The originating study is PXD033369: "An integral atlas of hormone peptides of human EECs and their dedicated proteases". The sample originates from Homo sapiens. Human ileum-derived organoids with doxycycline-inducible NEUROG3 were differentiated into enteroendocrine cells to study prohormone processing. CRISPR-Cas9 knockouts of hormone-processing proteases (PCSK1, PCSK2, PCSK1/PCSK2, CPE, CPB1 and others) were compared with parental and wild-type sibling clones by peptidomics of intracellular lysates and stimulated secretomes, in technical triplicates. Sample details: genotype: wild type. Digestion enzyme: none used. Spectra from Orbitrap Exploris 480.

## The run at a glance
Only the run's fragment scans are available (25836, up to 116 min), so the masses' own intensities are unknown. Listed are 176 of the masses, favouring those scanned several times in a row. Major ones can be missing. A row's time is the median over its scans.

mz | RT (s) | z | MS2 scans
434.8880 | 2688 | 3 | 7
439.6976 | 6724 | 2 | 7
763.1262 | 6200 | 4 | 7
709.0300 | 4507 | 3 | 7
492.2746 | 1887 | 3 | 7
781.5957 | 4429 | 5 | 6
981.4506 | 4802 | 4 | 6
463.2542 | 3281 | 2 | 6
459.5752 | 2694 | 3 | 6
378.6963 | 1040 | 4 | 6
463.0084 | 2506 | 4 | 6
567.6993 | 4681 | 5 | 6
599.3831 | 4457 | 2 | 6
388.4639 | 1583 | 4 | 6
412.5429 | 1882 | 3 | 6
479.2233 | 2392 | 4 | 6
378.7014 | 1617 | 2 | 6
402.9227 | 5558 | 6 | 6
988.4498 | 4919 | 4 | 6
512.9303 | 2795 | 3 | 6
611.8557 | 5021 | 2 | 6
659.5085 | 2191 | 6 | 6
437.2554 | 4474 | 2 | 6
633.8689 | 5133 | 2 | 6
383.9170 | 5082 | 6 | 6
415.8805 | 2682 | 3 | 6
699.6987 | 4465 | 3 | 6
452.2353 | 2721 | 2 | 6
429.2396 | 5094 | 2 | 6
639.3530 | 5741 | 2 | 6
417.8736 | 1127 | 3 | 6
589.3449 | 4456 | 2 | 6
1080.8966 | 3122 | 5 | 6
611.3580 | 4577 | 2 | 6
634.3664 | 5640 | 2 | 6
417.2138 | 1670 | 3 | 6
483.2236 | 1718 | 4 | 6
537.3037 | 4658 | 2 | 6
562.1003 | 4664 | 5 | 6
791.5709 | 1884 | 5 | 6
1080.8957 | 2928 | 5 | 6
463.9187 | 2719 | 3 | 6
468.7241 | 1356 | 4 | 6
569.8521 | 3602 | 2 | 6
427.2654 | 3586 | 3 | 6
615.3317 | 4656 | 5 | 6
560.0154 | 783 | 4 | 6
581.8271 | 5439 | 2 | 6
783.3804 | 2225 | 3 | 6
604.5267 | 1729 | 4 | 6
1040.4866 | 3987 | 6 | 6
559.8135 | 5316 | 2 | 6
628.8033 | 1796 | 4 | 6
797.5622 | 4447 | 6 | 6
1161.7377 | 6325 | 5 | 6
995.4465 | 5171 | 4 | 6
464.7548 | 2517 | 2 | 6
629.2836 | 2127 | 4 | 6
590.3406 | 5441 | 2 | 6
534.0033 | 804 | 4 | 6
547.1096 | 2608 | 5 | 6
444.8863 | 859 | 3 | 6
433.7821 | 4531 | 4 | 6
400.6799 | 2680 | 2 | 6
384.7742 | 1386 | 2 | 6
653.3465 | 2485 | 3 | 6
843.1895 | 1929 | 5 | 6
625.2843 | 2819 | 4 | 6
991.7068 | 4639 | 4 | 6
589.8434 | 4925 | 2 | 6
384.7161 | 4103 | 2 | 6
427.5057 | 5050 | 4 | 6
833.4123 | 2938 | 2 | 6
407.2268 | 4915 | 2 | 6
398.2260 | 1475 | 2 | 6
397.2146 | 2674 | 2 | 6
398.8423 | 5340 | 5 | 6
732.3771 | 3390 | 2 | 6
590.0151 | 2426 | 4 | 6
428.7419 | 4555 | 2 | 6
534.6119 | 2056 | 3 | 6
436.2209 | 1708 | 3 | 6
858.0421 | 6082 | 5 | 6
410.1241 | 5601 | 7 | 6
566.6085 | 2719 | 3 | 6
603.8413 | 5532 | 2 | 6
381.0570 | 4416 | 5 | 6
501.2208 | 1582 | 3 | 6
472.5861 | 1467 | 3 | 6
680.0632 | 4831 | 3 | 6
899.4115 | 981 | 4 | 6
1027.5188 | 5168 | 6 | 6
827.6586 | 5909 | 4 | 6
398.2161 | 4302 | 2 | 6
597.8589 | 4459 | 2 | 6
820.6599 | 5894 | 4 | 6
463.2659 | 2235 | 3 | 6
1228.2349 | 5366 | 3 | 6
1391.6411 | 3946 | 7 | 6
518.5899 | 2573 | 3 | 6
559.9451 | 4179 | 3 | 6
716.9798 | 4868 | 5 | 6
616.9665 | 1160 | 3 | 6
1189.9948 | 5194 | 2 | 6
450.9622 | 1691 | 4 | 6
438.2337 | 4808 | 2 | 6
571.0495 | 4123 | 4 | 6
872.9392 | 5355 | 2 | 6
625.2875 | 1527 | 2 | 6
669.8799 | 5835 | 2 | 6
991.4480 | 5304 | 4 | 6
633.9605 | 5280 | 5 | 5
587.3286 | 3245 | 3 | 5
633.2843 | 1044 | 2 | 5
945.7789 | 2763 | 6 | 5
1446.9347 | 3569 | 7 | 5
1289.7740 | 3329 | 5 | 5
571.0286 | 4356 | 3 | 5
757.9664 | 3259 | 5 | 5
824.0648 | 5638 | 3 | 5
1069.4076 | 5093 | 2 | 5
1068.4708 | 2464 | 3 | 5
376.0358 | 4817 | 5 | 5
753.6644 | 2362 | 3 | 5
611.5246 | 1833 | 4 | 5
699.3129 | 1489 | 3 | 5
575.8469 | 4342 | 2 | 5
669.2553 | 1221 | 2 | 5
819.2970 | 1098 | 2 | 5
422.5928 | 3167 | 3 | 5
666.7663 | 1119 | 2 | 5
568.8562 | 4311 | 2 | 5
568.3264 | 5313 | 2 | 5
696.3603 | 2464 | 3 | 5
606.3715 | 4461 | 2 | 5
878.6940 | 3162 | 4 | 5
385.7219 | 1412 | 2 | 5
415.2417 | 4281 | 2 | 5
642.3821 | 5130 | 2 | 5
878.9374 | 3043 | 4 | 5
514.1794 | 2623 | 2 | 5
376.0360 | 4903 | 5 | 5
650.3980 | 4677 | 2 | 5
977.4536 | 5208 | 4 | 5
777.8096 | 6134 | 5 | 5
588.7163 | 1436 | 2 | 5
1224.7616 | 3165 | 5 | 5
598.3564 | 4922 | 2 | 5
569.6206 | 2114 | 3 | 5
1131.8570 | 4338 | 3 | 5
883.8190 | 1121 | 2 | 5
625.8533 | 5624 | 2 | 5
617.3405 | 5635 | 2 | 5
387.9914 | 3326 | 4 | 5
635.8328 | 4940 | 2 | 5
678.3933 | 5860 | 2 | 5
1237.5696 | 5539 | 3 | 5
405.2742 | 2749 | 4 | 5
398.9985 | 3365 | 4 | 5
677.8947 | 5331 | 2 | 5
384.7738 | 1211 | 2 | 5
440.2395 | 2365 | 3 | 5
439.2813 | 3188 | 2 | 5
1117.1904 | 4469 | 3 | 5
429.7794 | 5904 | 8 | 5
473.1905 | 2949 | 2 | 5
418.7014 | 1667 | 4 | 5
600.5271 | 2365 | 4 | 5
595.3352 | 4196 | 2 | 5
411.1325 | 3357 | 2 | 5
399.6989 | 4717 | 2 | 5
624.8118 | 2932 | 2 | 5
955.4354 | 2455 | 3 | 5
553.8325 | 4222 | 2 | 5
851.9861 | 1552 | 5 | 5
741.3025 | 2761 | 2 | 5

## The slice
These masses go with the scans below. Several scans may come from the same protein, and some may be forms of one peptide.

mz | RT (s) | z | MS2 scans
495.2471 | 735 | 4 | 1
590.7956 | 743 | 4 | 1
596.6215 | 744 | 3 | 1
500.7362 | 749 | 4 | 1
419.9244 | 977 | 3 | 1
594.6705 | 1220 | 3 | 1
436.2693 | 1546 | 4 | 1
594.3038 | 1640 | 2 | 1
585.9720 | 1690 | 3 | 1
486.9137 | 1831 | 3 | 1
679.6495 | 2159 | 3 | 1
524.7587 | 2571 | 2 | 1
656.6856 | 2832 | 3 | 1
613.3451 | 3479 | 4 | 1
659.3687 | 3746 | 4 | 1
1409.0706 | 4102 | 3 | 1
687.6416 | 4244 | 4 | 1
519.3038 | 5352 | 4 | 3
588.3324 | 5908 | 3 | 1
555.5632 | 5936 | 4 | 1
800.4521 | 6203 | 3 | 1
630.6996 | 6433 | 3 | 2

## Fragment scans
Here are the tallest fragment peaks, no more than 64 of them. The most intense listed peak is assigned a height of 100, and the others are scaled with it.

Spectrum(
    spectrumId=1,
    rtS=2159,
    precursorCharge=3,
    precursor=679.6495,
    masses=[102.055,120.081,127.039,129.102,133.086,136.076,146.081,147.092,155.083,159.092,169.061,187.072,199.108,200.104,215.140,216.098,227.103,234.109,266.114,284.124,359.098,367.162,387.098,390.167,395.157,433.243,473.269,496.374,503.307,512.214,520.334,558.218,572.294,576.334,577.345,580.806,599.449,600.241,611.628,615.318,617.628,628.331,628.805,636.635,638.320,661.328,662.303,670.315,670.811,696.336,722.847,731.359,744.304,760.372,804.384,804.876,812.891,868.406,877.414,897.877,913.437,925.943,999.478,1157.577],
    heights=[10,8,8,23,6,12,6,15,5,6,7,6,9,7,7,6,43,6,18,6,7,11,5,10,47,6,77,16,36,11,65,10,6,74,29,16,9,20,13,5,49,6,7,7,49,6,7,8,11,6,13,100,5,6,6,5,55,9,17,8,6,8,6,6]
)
Top hit: EGPEYWDQETRNVKAQS - secure, 99%
Peak assignments: 234.109 y2, 433.243 y4, 580.806 y10 2+, 638.320 y11 2+, 731.359 y12 2+, 812.891 y13 2+, 877.414 y14 2+, 925.943 y15 2+, 617.628 y15 3+, 636.635 y16 3+, 187.072 b2, 284.124 b3, 216.098 y2-H2O, 572.294 y10-NH3 2+, 722.847 y12-NH3 2+, 804.384 y13-NH3 2+, 868.406 y14-H2O 2+, 169.061 b2-H2O, 266.114 b3-H2O, 395.157 b4-H2O, 558.218 b5-H2O, 744.304 b6-H2O, 102.055 a1, 390.167 internal PEY, 136.076 imm Y, 159.092 imm W

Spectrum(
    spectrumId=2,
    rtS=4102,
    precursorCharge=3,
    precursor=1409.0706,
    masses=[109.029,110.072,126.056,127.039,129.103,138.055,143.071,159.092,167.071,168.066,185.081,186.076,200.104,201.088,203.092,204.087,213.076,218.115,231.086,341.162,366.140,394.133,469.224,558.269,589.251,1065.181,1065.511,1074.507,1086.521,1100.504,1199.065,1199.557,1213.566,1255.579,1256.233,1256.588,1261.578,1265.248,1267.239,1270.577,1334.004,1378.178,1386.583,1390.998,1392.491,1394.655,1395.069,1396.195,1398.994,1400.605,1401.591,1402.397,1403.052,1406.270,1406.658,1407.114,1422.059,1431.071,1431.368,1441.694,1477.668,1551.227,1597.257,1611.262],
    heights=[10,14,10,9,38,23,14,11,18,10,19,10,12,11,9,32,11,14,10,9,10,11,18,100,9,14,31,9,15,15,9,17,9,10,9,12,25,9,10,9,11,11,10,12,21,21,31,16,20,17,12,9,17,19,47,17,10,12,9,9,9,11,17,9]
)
Top hit: unidentified

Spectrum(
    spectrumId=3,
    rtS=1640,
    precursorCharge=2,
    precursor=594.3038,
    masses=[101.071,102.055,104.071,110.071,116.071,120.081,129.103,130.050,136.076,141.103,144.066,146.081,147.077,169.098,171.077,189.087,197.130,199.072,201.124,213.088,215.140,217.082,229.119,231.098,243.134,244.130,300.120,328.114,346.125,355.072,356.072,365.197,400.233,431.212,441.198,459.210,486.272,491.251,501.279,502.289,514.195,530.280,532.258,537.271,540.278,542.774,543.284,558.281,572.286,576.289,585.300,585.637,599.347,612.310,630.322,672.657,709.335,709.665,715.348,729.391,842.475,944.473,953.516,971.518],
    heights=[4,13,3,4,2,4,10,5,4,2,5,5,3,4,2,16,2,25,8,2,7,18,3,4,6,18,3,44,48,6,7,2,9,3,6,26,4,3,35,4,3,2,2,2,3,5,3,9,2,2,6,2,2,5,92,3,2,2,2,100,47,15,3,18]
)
Top hit: DTELVETRPAG - secure, 99%
Peak assignments: 147.077 y2, 244.130 y3, 400.233 y4, 501.279 y5, 630.322 y6, 729.391 y7, 365.197 y7 2+, 842.475 y8, 971.518 y9, 217.082 b2, 346.125 b3, 459.210 b4, 558.281 b5, 944.473 b8, 612.310 y6-H2O, 953.516 y9-H2O, 199.072 b2-H2O, 328.114 b3-H2O, 441.198 b4-H2O, 189.087 a2, 431.212 a4, 530.280 a5, 585.300 precursor-H2O 2+, 141.103 internal PA-CO, 169.098 internal PA, 201.124 internal VE-CO, 213.088 internal TE-H2O, 215.140 internal EL-CO, 229.119 internal VE, 231.098 internal TE, 243.134 internal EL, 486.272 internal VETR, 102.055 imm E

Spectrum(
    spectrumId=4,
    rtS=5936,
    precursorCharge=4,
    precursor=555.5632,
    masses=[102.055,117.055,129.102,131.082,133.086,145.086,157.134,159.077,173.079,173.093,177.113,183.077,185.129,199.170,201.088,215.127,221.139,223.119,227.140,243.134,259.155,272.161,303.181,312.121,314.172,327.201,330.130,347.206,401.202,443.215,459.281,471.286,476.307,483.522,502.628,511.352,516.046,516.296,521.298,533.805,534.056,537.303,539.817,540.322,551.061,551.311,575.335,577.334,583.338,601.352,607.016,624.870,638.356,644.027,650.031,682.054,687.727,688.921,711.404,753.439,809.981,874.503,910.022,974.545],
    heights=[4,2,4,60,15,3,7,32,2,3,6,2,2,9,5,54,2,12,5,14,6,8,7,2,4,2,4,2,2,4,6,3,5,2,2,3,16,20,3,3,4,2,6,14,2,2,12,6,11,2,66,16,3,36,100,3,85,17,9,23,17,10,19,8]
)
Top hit: SAIEAELEKVAHQLQALRRG - secure, 99%
Peak assignments: 471.286 y8 2+, 539.817 y9 2+, 575.335 y10 2+, 624.870 y11 2+, 688.921 y12 2+, 753.439 y13 2+, 502.628 y13 3+, 809.981 y14 2+, 540.322 y14 3+, 874.503 y15 2+, 583.338 y15 3+, 910.022 y16 2+, 607.016 y16 3+, 974.545 y17 2+, 650.031 y17 3+, 687.727 y18 3+, 516.046 y18 4+, 711.404 y19 3+, 533.805 y19 4+, 159.077 b2, 272.161 b3, 401.202 b4, 131.082 a2, 551.061 precursor-H2O 4+, 551.311 precursor-NH3 4+, 157.134 internal AI-CO, 173.093 internal EA-CO, 183.077 internal EA-H2O, 185.129 internal AI, 201.088 internal EA, 243.134 internal IE, 312.121 internal EAE-H2O, 314.172 internal AIE, 330.130 internal EAE, 443.215 internal IEAE, 102.055 imm E, 516.296 y18 4+ iso1, 534.056 y19 4+ iso1

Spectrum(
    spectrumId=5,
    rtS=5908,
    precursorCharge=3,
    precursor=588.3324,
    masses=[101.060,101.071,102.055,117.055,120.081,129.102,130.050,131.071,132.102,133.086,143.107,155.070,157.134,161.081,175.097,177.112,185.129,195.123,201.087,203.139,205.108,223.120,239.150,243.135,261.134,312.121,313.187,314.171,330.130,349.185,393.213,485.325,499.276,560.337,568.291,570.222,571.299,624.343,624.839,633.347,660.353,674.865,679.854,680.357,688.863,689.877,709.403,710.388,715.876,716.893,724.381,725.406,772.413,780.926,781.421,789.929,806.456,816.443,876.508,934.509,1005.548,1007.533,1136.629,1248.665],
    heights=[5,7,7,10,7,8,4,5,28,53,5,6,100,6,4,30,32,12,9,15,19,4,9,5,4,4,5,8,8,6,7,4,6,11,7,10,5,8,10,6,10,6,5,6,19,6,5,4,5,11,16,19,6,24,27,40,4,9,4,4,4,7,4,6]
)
Top hit: AIEAELEKVAHQLQAL - secure, 99%
Peak assignments: 132.102 y1, 203.139 y2, 709.403 y6, 725.406 y13 2+, 789.929 y14 2+, 185.129 b2, 314.171 b3, 660.353 b12 2+, 716.893 b13 2+, 780.926 b14 2+, 816.443 b15 2+, 313.187 y3-H2O, 781.421 y14-NH3 2+, 772.413 b14-NH3 2+, 157.134 a2, 201.087 internal EA, 243.135 internal IE, 312.121 internal EAE-H2O, 330.130 internal EAE, 101.071 imm Q, 102.055 imm E

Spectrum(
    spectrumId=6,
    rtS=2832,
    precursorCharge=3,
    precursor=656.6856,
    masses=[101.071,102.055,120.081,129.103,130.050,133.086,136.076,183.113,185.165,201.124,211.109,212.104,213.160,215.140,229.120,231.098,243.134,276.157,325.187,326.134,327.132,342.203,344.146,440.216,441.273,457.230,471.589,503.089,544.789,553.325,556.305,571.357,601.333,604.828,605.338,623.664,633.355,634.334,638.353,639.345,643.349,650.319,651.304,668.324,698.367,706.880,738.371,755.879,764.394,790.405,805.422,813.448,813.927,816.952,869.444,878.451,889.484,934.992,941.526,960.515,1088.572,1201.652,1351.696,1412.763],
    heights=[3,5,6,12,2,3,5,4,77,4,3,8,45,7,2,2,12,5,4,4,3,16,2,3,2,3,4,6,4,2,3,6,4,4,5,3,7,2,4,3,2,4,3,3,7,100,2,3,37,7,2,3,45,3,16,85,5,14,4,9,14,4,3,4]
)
Top hit: VLEVDPNIQAVRTQEKE - secure, 99%
Peak assignments: 276.157 y2, 790.405 y6, 889.484 y7, 960.515 y8, 1088.572 y9, 544.789 y9 2+, 1201.652 y10, 601.333 y10 2+, 1412.763 y12, 706.880 y12 2+, 764.394 y13 2+, 813.927 y14 2+, 878.451 y15 2+, 934.992 y16 2+, 623.664 y16 3+, 213.160 b2, 342.203 b3, 441.273 b4, 556.305 b5, 130.050 y1-H2O, 698.367 y12-NH3 2+, 755.879 y13-NH3 2+, 805.422 y14-NH3 2+, 869.444 y15-H2O 2+, 185.165 a2, 201.124 internal EV-CO, 211.109 internal EV-H2O, 212.104 internal PN, 215.140 internal LE-CO, 229.120 internal EV, 243.134 internal LE, 325.187 internal PNI, 326.134 internal EVD-H2O, 327.132 internal DPN, 344.146 internal EVD, 440.216 internal DPNI, 457.230 internal LEVD, 101.071 imm Q, 102.055 imm E

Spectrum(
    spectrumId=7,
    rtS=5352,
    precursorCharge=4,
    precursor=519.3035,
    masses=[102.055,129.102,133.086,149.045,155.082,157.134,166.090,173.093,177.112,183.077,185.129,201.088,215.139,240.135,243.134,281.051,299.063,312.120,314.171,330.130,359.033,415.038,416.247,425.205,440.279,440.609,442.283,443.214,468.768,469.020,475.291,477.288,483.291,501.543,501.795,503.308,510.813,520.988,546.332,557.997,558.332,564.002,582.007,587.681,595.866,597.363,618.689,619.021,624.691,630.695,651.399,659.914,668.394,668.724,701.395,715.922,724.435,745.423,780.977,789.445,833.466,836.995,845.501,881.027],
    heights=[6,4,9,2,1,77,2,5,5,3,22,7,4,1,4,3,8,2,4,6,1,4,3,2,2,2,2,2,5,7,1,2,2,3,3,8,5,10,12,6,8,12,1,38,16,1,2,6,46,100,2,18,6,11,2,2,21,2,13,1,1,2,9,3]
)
Top hit: AIEAELEKVAHQLQALRR-[-0.9840] - secure, 99%
Peak assignments: 442.283 y7 2+, 510.813 y8 2+, 546.332 y9 2+, 595.866 y10 2+, 659.914 y11 2+, 440.279 y11 3+, 724.435 y12 2+, 483.291 y12 3+, 780.977 y13 2+, 520.988 y13 3+, 845.501 y14 2+, 564.002 y14 3+, 587.681 y15 3+, 630.695 y16 3+, 668.394 y17 3+, 501.543 y17 4+, 185.129 b2, 314.171 b3, 651.399 y11-NH3 2+, 715.922 y12-NH3 2+, 157.134 a2, 173.093 internal EA-CO, 183.077 internal EA-H2O, 201.088 internal EA, 215.139 internal IE-CO, 243.134 internal IE, 312.120 internal EAE-H2O, 330.130 internal EAE, 443.214 internal IEAE, 102.055 imm E, 440.609 y11 3+ iso1, 501.795 y17 4+ iso1, 668.724 y17 3+ iso1

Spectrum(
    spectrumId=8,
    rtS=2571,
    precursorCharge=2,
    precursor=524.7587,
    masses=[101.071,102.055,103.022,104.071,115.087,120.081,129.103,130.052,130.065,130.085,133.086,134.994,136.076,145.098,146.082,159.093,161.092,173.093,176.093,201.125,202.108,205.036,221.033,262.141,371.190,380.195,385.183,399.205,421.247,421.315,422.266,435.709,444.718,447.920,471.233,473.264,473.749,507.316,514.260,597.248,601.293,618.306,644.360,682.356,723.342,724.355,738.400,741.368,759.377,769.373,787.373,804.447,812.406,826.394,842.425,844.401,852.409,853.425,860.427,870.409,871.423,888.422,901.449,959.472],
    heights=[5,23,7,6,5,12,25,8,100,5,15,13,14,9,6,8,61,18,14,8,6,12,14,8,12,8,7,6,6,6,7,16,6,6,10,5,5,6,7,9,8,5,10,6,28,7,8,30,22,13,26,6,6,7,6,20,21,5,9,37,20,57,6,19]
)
Top hit: EDLRSWTAA - secure, 99%
Peak assignments: 161.092 y2, 262.141 y3, 804.447 y7, 514.260 b4, 601.293 b5, 787.373 b6, 888.422 b7, 444.718 b7 2+, 959.472 b8, 901.449 y8-H2O, 769.373 b6-H2O, 385.183 b6-H2O 2+, 870.409 b7-H2O, 435.709 b7-H2O 2+, 471.233 b8-H2O 2+, 102.055 a1, 759.377 a6, 860.427 a7, 159.093 imm W

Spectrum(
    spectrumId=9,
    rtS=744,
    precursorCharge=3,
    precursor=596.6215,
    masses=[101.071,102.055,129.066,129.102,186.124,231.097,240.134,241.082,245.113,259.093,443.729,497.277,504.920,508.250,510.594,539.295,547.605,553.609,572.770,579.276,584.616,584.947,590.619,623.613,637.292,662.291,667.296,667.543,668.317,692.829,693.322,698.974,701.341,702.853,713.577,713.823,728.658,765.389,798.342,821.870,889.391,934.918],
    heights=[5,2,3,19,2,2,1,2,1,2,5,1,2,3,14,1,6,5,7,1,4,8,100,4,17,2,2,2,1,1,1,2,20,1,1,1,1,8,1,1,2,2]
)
Top hit: EEKKEEEGSANRRPE - secure, 99%
Peak assignments: 245.113 y2, 443.729 y8 2+, 508.250 y9 2+, 572.770 y10 2+, 637.292 y11 2+, 701.341 y12 2+, 765.389 y13 2+, 510.594 y13 3+, 553.609 y14 3+, 259.093 b2, 692.829 y12-NH3 2+, 241.082 b2-H2O, 497.277 b4-H2O, 102.055 a1, 231.097 a2, 590.619 precursor-H2O 3+

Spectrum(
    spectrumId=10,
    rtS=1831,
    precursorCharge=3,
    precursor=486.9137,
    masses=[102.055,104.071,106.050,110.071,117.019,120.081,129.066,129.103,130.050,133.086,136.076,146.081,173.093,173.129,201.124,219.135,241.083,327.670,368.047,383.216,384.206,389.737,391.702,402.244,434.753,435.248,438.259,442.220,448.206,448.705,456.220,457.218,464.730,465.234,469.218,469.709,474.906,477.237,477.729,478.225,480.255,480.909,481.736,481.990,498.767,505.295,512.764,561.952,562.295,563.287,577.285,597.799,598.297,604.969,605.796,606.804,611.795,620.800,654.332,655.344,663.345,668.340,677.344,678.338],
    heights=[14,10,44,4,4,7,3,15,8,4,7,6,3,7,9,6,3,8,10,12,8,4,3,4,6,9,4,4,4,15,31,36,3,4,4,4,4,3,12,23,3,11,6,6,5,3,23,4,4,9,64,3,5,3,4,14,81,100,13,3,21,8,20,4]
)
Top hit: RRPEDQELESLS - secure, 99%
Peak assignments: 106.050 y1, 219.135 y2, 654.332 b5, 327.670 b5 2+, 391.702 b6 2+, 456.220 b7 2+, 512.764 b8 2+, 577.285 b9 2+, 620.800 b10 2+, 201.124 y2-H2O, 611.795 b10-H2O 2+, 668.340 b11-H2O 2+, 480.909 precursor-H2O 3+, 102.055 imm E

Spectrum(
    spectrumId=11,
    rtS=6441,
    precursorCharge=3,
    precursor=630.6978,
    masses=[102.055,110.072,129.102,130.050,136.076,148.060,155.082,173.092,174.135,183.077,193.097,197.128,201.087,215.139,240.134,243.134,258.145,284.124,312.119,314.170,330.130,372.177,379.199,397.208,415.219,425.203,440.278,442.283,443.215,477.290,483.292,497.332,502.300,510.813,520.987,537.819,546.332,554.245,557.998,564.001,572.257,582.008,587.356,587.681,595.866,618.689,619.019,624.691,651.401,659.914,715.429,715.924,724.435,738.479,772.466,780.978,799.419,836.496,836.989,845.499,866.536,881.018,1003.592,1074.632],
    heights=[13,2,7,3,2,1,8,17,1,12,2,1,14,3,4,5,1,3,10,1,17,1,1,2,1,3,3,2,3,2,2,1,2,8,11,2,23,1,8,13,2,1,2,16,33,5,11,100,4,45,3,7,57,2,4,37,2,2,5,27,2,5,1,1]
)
Against scan 7, this peptide measures about 184.11 Da lighter. The peaks in common include scan 7's y10 2+, y11 2+, y12 2+, y13 2+, y13 3+, y14 2+, y14 3+ and y15 3+.
Top hit: EAELEKVAHQLQALRR-[-0.9840] - secure, 99%
Peak assignments: 174.135 y1, 442.283 y7 2+, 510.813 y8 2+, 546.332 y9 2+, 595.866 y10 2+, 659.914 y11 2+, 724.435 y12 2+, 780.978 y13 2+, 520.987 y13 3+, 845.499 y14 2+, 564.001 y14 3+, 881.018 y15 2+, 587.681 y15 3+, 201.087 b2, 330.130 b3, 443.215 b4, 572.257 b5, 799.419 b7, 497.332 y4-NH3, 738.479 y6-NH3, 866.536 y7-NH3, 1003.592 y8-NH3, 502.300 y8-NH3 2+, 1074.632 y9-NH3, 537.819 y9-NH3 2+, 587.356 y10-NH3 2+, 651.401 y11-NH3 2+, 715.429 y12-H2O 2+, 715.924 y12-NH3 2+, 772.466 y13-NH3 2+, 836.496 y14-H2O 2+, 836.989 y14-NH3 2+, 183.077 b2-H2O, 312.119 b3-H2O, 425.203 b4-H2O, 554.245 b5-H2O, 102.055 a1, 173.092 a2, 415.219 a4, 624.691 precursor-H2O 3+, 215.139 internal EL-CO, 240.134 internal EK-H2O, 243.134 internal EL, 258.145 internal EK, 314.170 internal AEL, 372.177 internal ELE, 110.072 imm H

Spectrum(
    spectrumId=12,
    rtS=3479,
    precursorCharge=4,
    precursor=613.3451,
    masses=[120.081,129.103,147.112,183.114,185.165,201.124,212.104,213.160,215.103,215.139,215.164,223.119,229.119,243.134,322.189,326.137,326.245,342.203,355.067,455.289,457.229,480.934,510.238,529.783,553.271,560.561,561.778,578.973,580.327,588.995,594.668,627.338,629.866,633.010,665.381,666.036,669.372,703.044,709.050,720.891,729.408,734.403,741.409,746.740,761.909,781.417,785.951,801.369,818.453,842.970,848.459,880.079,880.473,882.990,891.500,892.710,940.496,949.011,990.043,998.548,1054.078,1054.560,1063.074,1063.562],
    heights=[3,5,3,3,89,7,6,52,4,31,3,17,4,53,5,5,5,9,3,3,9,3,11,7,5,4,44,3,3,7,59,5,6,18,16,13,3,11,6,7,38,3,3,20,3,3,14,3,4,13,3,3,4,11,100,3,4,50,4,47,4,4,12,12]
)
Top hit: LVLEVDPNIQAVRTQEKEQIK - secure, 99%
Peak assignments: 147.112 y1, 580.327 y9 2+, 629.866 y10 2+, 665.381 y11 2+, 729.408 y12 2+, 785.951 y13 2+, 842.970 y14 2+, 891.500 y15 2+, 594.668 y15 3+, 949.011 y16 2+, 633.010 y16 3+, 998.548 y17 2+, 666.036 y17 3+, 1063.074 y18 2+, 709.050 y18 3+, 746.740 y19 3+, 213.160 b2, 326.245 b3, 455.289 b4, 880.473 b8, 129.103 y1-H2O, 720.891 y12-NH3 2+, 882.990 y15-NH3 2+, 940.496 y16-NH3 2+, 990.043 y17-NH3 2+, 1054.560 y18-NH3 2+, 185.165 a2, 201.124 internal EV-CO, 212.104 internal PN, 215.103 internal VD, 215.139 internal LE-CO, 229.119 internal EV, 243.134 internal LE, 342.203 internal VLE, 457.229 internal LEVD

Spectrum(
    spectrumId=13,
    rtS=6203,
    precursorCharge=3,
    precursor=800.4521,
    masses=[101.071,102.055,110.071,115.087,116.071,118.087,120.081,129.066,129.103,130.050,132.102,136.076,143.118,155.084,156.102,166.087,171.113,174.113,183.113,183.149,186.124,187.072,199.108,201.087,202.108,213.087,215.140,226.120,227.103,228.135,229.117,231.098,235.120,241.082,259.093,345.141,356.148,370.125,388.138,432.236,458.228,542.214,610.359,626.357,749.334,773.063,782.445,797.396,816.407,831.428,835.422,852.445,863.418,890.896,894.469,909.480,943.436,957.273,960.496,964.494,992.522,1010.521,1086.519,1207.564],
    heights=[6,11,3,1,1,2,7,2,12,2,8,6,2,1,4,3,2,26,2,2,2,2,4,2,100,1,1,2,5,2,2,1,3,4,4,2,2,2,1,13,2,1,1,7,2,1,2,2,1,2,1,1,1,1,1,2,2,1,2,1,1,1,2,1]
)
Top hit: unknown

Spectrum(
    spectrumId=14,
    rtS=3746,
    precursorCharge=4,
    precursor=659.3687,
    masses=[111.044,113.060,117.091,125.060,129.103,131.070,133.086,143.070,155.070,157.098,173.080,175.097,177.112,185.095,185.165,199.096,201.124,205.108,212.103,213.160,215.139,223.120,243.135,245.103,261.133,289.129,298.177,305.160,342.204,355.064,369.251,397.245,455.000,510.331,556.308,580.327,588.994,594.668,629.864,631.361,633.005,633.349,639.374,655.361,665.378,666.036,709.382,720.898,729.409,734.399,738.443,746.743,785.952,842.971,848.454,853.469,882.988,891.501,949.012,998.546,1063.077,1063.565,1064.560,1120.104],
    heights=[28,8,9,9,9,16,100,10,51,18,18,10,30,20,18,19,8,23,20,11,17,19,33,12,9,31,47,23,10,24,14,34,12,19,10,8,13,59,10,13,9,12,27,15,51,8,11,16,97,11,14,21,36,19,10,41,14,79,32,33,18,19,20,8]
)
Compared with scan 12, this peptide measures about 184.09 Da heavier. Recurring here: scan 12's y15 2+, y15 3+, y16 2+, y16 3+, y17 2+, y17 3+, y18 2+ and y19 3+. Moved by the same mass: scan 12's b2 to 397.245 (b4 here), b3 to 510.331 (b5 here), b4 to 639.374 (b6 here), b8 to 1064.560 (b10 here).
Top hit: SPLVLEVDPNIQAVRTQEKEQIK - secure, 98%
Peak assignments: 580.327 y9 2+, 629.864 y10 2+, 665.378 y11 2+, 729.409 y12 2+, 785.952 y13 2+, 842.971 y14 2+, 891.501 y15 2+, 594.668 y15 3+, 949.012 y16 2+, 633.005 y16 3+, 998.546 y17 2+, 666.036 y17 3+, 1063.077 y18 2+, 746.743 y19 3+, 185.095 b2, 298.177 b3, 397.245 b4, 510.331 b5, 639.374 b6, 738.443 b7, 853.469 b8, 1064.560 b10, 129.103 y1-H2O, 720.898 y12-NH3 2+, 882.988 y15-NH3 2+, 157.098 a2, 369.251 a4, 185.165 internal LV-CO, 212.103 internal PN, 213.160 internal LV, 215.139 internal LE-CO, 243.135 internal LE, 342.204 internal VLE

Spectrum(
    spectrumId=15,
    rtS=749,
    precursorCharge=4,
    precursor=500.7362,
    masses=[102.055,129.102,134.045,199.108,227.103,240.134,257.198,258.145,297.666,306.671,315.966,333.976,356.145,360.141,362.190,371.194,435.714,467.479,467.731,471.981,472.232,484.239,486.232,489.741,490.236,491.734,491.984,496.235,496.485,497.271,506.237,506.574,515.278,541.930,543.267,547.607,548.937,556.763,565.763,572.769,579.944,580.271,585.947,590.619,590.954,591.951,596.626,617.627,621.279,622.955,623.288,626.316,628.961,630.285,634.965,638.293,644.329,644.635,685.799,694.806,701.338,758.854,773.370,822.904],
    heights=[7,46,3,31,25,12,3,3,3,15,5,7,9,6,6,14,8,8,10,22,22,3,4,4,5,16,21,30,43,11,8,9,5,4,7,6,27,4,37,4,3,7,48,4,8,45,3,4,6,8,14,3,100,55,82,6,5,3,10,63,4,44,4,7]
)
Top hit: PEEKKEEEGSANRRPED - probable, 90%
Peak assignments: 134.045 y1, 360.141 y3, 565.763 y10 2+, 630.285 y11 2+, 694.806 y12 2+, 758.854 y13 2+, 506.237 y13 3+, 822.904 y14 2+, 548.937 y14 3+, 591.951 y15 3+, 634.965 y16 3+, 227.103 b2, 356.145 b3, 484.239 b4, 306.671 b5 2+, 371.194 b6 2+, 435.714 b7 2+, 547.607 b14 3+, 556.763 y10-H2O 2+, 621.279 y11-H2O 2+, 685.799 y12-H2O 2+, 297.666 b5-H2O 2+, 362.190 b6-H2O 2+, 199.108 a2, 496.235 precursor-H2O 4+, 496.485 precursor-NH3 4+, 240.134 internal EK-H2O, 257.198 internal KK, 258.145 internal EK, 102.055 imm E, 506.574 y13 3+ iso1

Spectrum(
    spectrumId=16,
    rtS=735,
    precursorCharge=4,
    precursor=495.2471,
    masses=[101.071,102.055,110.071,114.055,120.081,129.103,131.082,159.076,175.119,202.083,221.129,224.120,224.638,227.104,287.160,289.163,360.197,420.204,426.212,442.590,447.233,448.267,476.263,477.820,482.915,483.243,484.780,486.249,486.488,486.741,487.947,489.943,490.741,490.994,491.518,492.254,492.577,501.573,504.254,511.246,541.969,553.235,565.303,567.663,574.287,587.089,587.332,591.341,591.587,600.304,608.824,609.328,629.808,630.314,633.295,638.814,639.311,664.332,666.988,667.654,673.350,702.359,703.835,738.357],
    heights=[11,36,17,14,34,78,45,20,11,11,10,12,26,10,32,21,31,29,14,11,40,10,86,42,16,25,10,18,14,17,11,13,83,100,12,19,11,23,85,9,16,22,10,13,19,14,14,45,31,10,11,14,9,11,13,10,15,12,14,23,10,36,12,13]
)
Top hit: VRGYPEEKKEEEGSANR - secure, 99%
Peak assignments: 175.119 y1, 289.163 y2, 360.197 y3, 447.233 y4, 224.120 y4 2+, 504.254 y5, 633.295 y6, 574.287 y10 2+, 638.814 y11 2+, 426.212 y11 3+, 501.573 y13 3+, 476.263 b4, 287.160 b5 2+, 702.359 b6, 608.824 b10 2+, 673.350 b11 2+, 511.246 b13 3+, 486.249 y5-H2O, 629.808 y11-H2O 2+, 120.081 b2-NH3 2+, 600.304 b10-NH3 2+, 664.332 b11-H2O 2+, 448.267 a4, 490.741 precursor-H2O 4+, 490.994 precursor-NH3 4+, 131.082 internal SA-CO, 159.076 internal SA, 227.104 internal PE, 102.055 imm E, 609.328 b10 2+ iso1, 630.314 y11-H2O 2+ iso1, 639.311 y11 2+ iso1

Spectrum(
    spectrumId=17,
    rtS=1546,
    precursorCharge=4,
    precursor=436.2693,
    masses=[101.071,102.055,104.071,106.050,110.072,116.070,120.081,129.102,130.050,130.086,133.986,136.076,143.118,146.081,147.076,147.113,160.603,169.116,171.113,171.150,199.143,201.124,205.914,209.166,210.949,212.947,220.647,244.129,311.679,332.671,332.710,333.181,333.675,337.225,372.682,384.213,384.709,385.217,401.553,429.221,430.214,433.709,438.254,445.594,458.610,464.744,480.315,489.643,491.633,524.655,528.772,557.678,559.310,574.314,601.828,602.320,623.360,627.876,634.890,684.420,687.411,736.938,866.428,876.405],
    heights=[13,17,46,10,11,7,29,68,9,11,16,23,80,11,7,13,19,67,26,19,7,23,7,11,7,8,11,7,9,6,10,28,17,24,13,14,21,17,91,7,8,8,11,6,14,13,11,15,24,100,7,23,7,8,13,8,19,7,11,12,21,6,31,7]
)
Top hit: AVVVKKIETRDGKLVS - secure, 99%
Peak assignments: 106.050 y1, 438.254 y8 2+, 559.310 y10 2+, 623.360 y11 2+, 687.411 y12 2+, 458.610 y12 3+, 736.938 y13 2+, 491.633 y13 3+, 524.655 y14 3+, 557.678 y15 3+, 171.113 b2, 480.315 b5-NH3, 143.118 a2, 102.055 imm E

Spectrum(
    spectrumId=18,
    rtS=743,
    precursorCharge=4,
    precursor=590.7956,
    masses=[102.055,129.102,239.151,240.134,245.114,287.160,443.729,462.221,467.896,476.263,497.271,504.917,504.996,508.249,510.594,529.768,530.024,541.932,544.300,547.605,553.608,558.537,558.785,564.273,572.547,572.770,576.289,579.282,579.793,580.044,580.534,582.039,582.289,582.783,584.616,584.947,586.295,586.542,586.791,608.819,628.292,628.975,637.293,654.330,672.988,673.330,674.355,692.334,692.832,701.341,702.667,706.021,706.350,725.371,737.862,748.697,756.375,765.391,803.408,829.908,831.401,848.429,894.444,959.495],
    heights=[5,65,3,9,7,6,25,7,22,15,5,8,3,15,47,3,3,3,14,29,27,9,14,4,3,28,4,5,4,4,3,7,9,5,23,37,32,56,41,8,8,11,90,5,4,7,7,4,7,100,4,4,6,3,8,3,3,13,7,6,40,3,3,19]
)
Compared with scan 16, the neutral mass is about 382.19 Da heavier. Shared peaks include scan 16's b4, b5 2+ and b10 2+. Moved by the same mass, divided by the ion's charge: that scan's y10 2+ to 765.391 (y13 2+ here), y11 2+ to 829.908 (y14 2+ here), y11 3+ to 553.608 (y14 3+ here), y13 3+ to 628.975 (y16 3+ here).
Top hit: VRGYPEEKKEEEGSANRRPE - secure, 99%
Peak assignments: 245.114 y2, 443.729 y8 2+, 508.249 y9 2+, 572.770 y10 2+, 637.293 y11 2+, 701.341 y12 2+, 467.896 y12 3+, 765.391 y13 2+, 510.594 y13 3+, 829.908 y14 2+, 553.608 y14 3+, 628.975 y16 3+, 476.263 b4, 287.160 b5 2+, 831.401 b7, 959.495 b8, 544.300 b9 2+, 608.819 b10 2+, 737.862 b12 2+, 706.021 b18 3+, 654.330 y5-NH3, 725.371 y6-NH3, 628.292 y11-H2O 2+, 692.334 y12-H2O 2+, 692.832 y12-NH3 2+, 756.375 y13-H2O 2+, 239.151 b2-NH3, 803.408 a7, 586.295 precursor-H2O 4+, 586.542 precursor-NH3 4+, 102.055 imm E, 586.791 precursor-NH3 4+ iso1, 706.350 b18 3+ iso1

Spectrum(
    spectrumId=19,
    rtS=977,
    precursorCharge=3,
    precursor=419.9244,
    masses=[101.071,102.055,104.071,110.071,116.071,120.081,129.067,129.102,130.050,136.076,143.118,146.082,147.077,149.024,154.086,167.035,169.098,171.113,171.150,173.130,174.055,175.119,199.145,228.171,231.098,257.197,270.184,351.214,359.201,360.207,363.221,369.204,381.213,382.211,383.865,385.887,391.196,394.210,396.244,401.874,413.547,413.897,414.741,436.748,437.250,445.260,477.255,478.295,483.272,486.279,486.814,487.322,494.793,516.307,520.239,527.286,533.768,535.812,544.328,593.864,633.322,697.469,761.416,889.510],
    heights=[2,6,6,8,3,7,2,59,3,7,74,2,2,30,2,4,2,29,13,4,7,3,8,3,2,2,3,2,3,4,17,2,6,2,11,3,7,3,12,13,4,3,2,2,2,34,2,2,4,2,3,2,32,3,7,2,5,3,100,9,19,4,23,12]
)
Against scan 17, the neutral mass is about 484.30 Da lighter. Shared peaks include scan 17's b2. Moved by the same mass, divided by the ion's charge: that scan's y11 2+ to 381.213 (y6 2+ here), y12 2+ to 445.260 (y7 2+ here), y13 2+ to 494.793 (y8 2+ here), y14 3+ to 363.221 (y9 3+ here), y15 3+ to 396.244 (y10 3+ here).
Top hit: AVVVKKIETRD - secure, 99%
Peak assignments: 391.196 y3, 520.239 y4, 633.322 y5, 761.416 y6, 381.213 y6 2+, 889.510 y7, 445.260 y7 2+, 494.793 y8 2+, 544.328 y9 2+, 363.221 y9 3+, 593.864 y10 2+, 396.244 y10 3+, 171.113 b2, 270.184 b3, 436.748 y7-NH3 2+, 486.279 y8-NH3 2+, 535.812 y9-NH3 2+, 143.118 a2, 171.150 internal VV-CO, 199.145 internal VV, 228.171 internal VK, 231.098 internal ET, 257.197 internal KK, 102.055 imm E

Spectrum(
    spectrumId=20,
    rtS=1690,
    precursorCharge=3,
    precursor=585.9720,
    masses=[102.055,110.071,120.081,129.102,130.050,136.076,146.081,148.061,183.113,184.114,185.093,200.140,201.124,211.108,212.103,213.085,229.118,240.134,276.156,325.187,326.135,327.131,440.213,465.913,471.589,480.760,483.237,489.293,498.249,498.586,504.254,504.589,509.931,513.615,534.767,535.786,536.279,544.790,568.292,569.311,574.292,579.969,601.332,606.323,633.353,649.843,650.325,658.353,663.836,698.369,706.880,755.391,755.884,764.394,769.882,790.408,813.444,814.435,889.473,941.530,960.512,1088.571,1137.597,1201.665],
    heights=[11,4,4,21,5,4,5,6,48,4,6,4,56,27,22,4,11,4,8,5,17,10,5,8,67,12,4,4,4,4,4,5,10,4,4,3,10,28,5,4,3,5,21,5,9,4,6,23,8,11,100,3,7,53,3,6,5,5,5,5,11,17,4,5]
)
Compared with scan 6, the neutral mass is about 212.14 Da lighter. Recurring here: that scan's y7, y8, y9, y9 2+, y10, y10 2+, y12 2+ and y13 2+.
Top hit: EVDPNIQAVRTQEKE - secure, 99%
Peak assignments: 148.061 y1, 276.156 y2, 790.408 y6, 889.473 y7, 960.512 y8, 480.760 y8 2+, 1088.571 y9, 544.790 y9 2+, 1201.665 y10, 601.332 y10 2+, 658.353 y11 2+, 706.880 y12 2+, 471.589 y12 3+, 764.394 y13 2+, 509.931 y13 3+, 229.118 b2, 130.050 y1-H2O, 535.786 y9-H2O 2+, 536.279 y9-NH3 2+, 649.843 y11-NH3 2+, 698.369 y12-NH3 2+, 755.391 y13-H2O 2+, 755.884 y13-NH3 2+, 211.108 b2-H2O, 326.135 b3-H2O, 102.055 a1, 201.124 a2, 579.969 precursor-H2O 3+, 185.093 internal DP-CO, 212.103 internal PN, 213.085 internal DP, 325.187 internal PNI, 327.131 internal DPN, 440.213 internal DPNI

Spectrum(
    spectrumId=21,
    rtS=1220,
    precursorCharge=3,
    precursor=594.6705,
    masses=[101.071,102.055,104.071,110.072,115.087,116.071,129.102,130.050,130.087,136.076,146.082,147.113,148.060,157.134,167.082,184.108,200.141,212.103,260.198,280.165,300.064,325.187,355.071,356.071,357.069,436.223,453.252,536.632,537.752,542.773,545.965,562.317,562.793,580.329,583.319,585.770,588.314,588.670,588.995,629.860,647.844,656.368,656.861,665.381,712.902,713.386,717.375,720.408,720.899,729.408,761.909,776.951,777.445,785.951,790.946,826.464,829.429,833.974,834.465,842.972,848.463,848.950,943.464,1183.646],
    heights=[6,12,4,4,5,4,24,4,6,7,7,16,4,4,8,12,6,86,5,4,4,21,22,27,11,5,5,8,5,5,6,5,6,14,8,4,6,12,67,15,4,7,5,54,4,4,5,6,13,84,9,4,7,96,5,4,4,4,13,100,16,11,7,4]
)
Against scan 12, the neutral mass is about 668.36 Da lighter. Shared peaks include that scan's y1, y9 2+, y10 2+, y11 2+, y12 2+, y13 2+ and y14 2+.
Top hit: PNIQAVRTQEKEQIK - secure, 99%
Peak assignments: 147.113 y1, 260.198 y2, 580.329 y9 2+, 629.860 y10 2+, 665.381 y11 2+, 729.408 y12 2+, 785.951 y13 2+, 842.972 y14 2+, 562.317 y14 3+, 212.103 b2, 325.187 b3, 453.252 b4, 761.909 b13 2+, 129.102 y1-H2O, 130.087 y1-NH3, 656.368 y11-H2O 2+, 656.861 y11-NH3 2+, 720.408 y12-H2O 2+, 720.899 y12-NH3 2+, 776.951 y13-H2O 2+, 777.445 y13-NH3 2+, 833.974 y14-H2O 2+, 834.465 y14-NH3 2+, 436.223 b4-NH3, 184.108 a2, 588.670 precursor-H2O 3+, 588.995 precursor-NH3 3+, 101.071 imm Q, 102.055 imm E

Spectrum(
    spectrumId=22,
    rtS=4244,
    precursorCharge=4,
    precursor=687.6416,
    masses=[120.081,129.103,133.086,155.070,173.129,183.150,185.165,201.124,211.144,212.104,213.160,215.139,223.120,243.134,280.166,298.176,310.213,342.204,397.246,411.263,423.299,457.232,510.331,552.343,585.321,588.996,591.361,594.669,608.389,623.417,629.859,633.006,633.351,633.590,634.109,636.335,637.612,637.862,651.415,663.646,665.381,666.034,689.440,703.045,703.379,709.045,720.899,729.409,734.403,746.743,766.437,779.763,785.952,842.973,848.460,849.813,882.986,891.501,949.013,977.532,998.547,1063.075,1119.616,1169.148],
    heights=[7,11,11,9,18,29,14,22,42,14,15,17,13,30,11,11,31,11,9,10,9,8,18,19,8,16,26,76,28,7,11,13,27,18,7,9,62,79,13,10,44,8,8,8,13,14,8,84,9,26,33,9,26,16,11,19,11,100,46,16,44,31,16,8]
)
Relative to scan 14, this peptide measures about 113.09 Da heavier. Recurring here: scan 14's y15 2+, y15 3+, y16 2+, y16 3+, y17 2+, y17 3+, y18 2+ and y19 3+. Shifted by that mass: scan 14's b3 to 411.263 (b4 here), b4 to 510.331 (b5 here), b5 to 623.417 (b6 here).
Top hit: LSPLVLEVDPNIQAVRTQEKEQIK - secure, 99%
Peak assignments: 629.859 y10 2+, 665.381 y11 2+, 729.409 y12 2+, 785.952 y13 2+, 842.973 y14 2+, 891.501 y15 2+, 594.669 y15 3+, 949.013 y16 2+, 633.006 y16 3+, 998.547 y17 2+, 666.034 y17 3+, 1063.075 y18 2+, 709.045 y18 3+, 1119.616 y19 2+, 746.743 y19 3+, 1169.148 y20 2+, 779.763 y20 3+, 849.813 y22 3+, 637.612 y22 4+, 201.124 b2, 298.176 b3, 411.263 b4, 510.331 b5, 623.417 b6, 129.103 y1-H2O, 720.899 y12-NH3 2+, 882.986 y15-NH3 2+, 280.166 b3-H2O, 173.129 a2, 183.150 internal PL-CO, 185.165 internal LV-CO, 211.144 internal PL, 212.104 internal PN, 213.160 internal LV, 215.139 internal LE-CO, 243.134 internal LE, 310.213 internal PLV, 342.204 internal VLE, 397.246 internal SPLV, 423.299 internal PLVL, 457.232 internal LEVD, 552.343 internal PLVLE, 637.862 y22 4+ iso1

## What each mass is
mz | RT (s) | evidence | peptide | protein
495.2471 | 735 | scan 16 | VRGYPEEKKEEEGSANR | CHGA
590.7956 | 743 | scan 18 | VRGYPEEKKEEEGSANRRPE | CHGA
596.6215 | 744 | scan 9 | EEKKEEEGSANRRPE | CHGA
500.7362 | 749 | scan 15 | PEEKKEEEGSANRRPED | CHGA
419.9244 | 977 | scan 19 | AVVVKKIETRD | KRT8 (or a close relative)
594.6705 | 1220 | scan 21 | PNIQAVRTQEKEQIK | KRT8 (or a close relative)
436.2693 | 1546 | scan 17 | AVVVKKIETRDGKLVS | KRT8 (or a close relative)
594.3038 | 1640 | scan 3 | DTELVETRPAG | HLA-A (or a close relative)
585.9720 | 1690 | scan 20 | EVDPNIQAVRTQEKE | KRT8 (or a close relative)
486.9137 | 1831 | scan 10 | RRPEDQELESLS | CHGA
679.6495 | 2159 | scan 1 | EGPEYWDQETRNVKAQS | HLA-A
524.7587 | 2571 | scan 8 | EDLRSWTAA | HLA-A (or a close relative)
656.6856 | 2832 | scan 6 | VLEVDPNIQAVRTQEKE | KRT8 (or a close relative)
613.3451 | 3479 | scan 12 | LVLEVDPNIQAVRTQEKEQIK | KRT8 (or a close relative)
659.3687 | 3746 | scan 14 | SPLVLEVDPNIQAVRTQEKEQIK | KRT8 (or a close relative)
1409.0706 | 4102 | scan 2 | unknown | -
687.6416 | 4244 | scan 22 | LSPLVLEVDPNIQAVRTQEKEQIK | KRT8 (or a close relative)
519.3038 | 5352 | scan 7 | AIEAELEKVAHQLQALRR-[-0.9840] | CHGA
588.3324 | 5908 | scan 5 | AIEAELEKVAHQLQAL | CHGA
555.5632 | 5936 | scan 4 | SAIEAELEKVAHQLQALRRG | CHGA
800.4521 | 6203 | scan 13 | unknown | -
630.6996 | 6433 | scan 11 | EAELEKVAHQLQALRR-[-0.9840] | CHGA

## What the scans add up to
- Scans 1, 3 and 8: 3 peptides of HLA class I histocompatibility antigen, A alpha chain (HLA-A, P04439). These scans cover residues 79-95, 152-160 and 251-261 of its 365 residues. 2 of the peptides could also come from a close relative.
- Scans 4, 5, 7, 9, 10, 11, 15, 16 and 18: 9 peptides of Chromogranin-A (CHGA, P10645). These scans cover residues 411-457 of its 457 residues.
- Scans 6, 12, 14, 17, 19, 20, 21 and 22: 8 peptides of Keratin, type II cytoskeletal 8 (KRT8, P05787). These scans cover residues 73-96 and 460-475 of its 483 residues.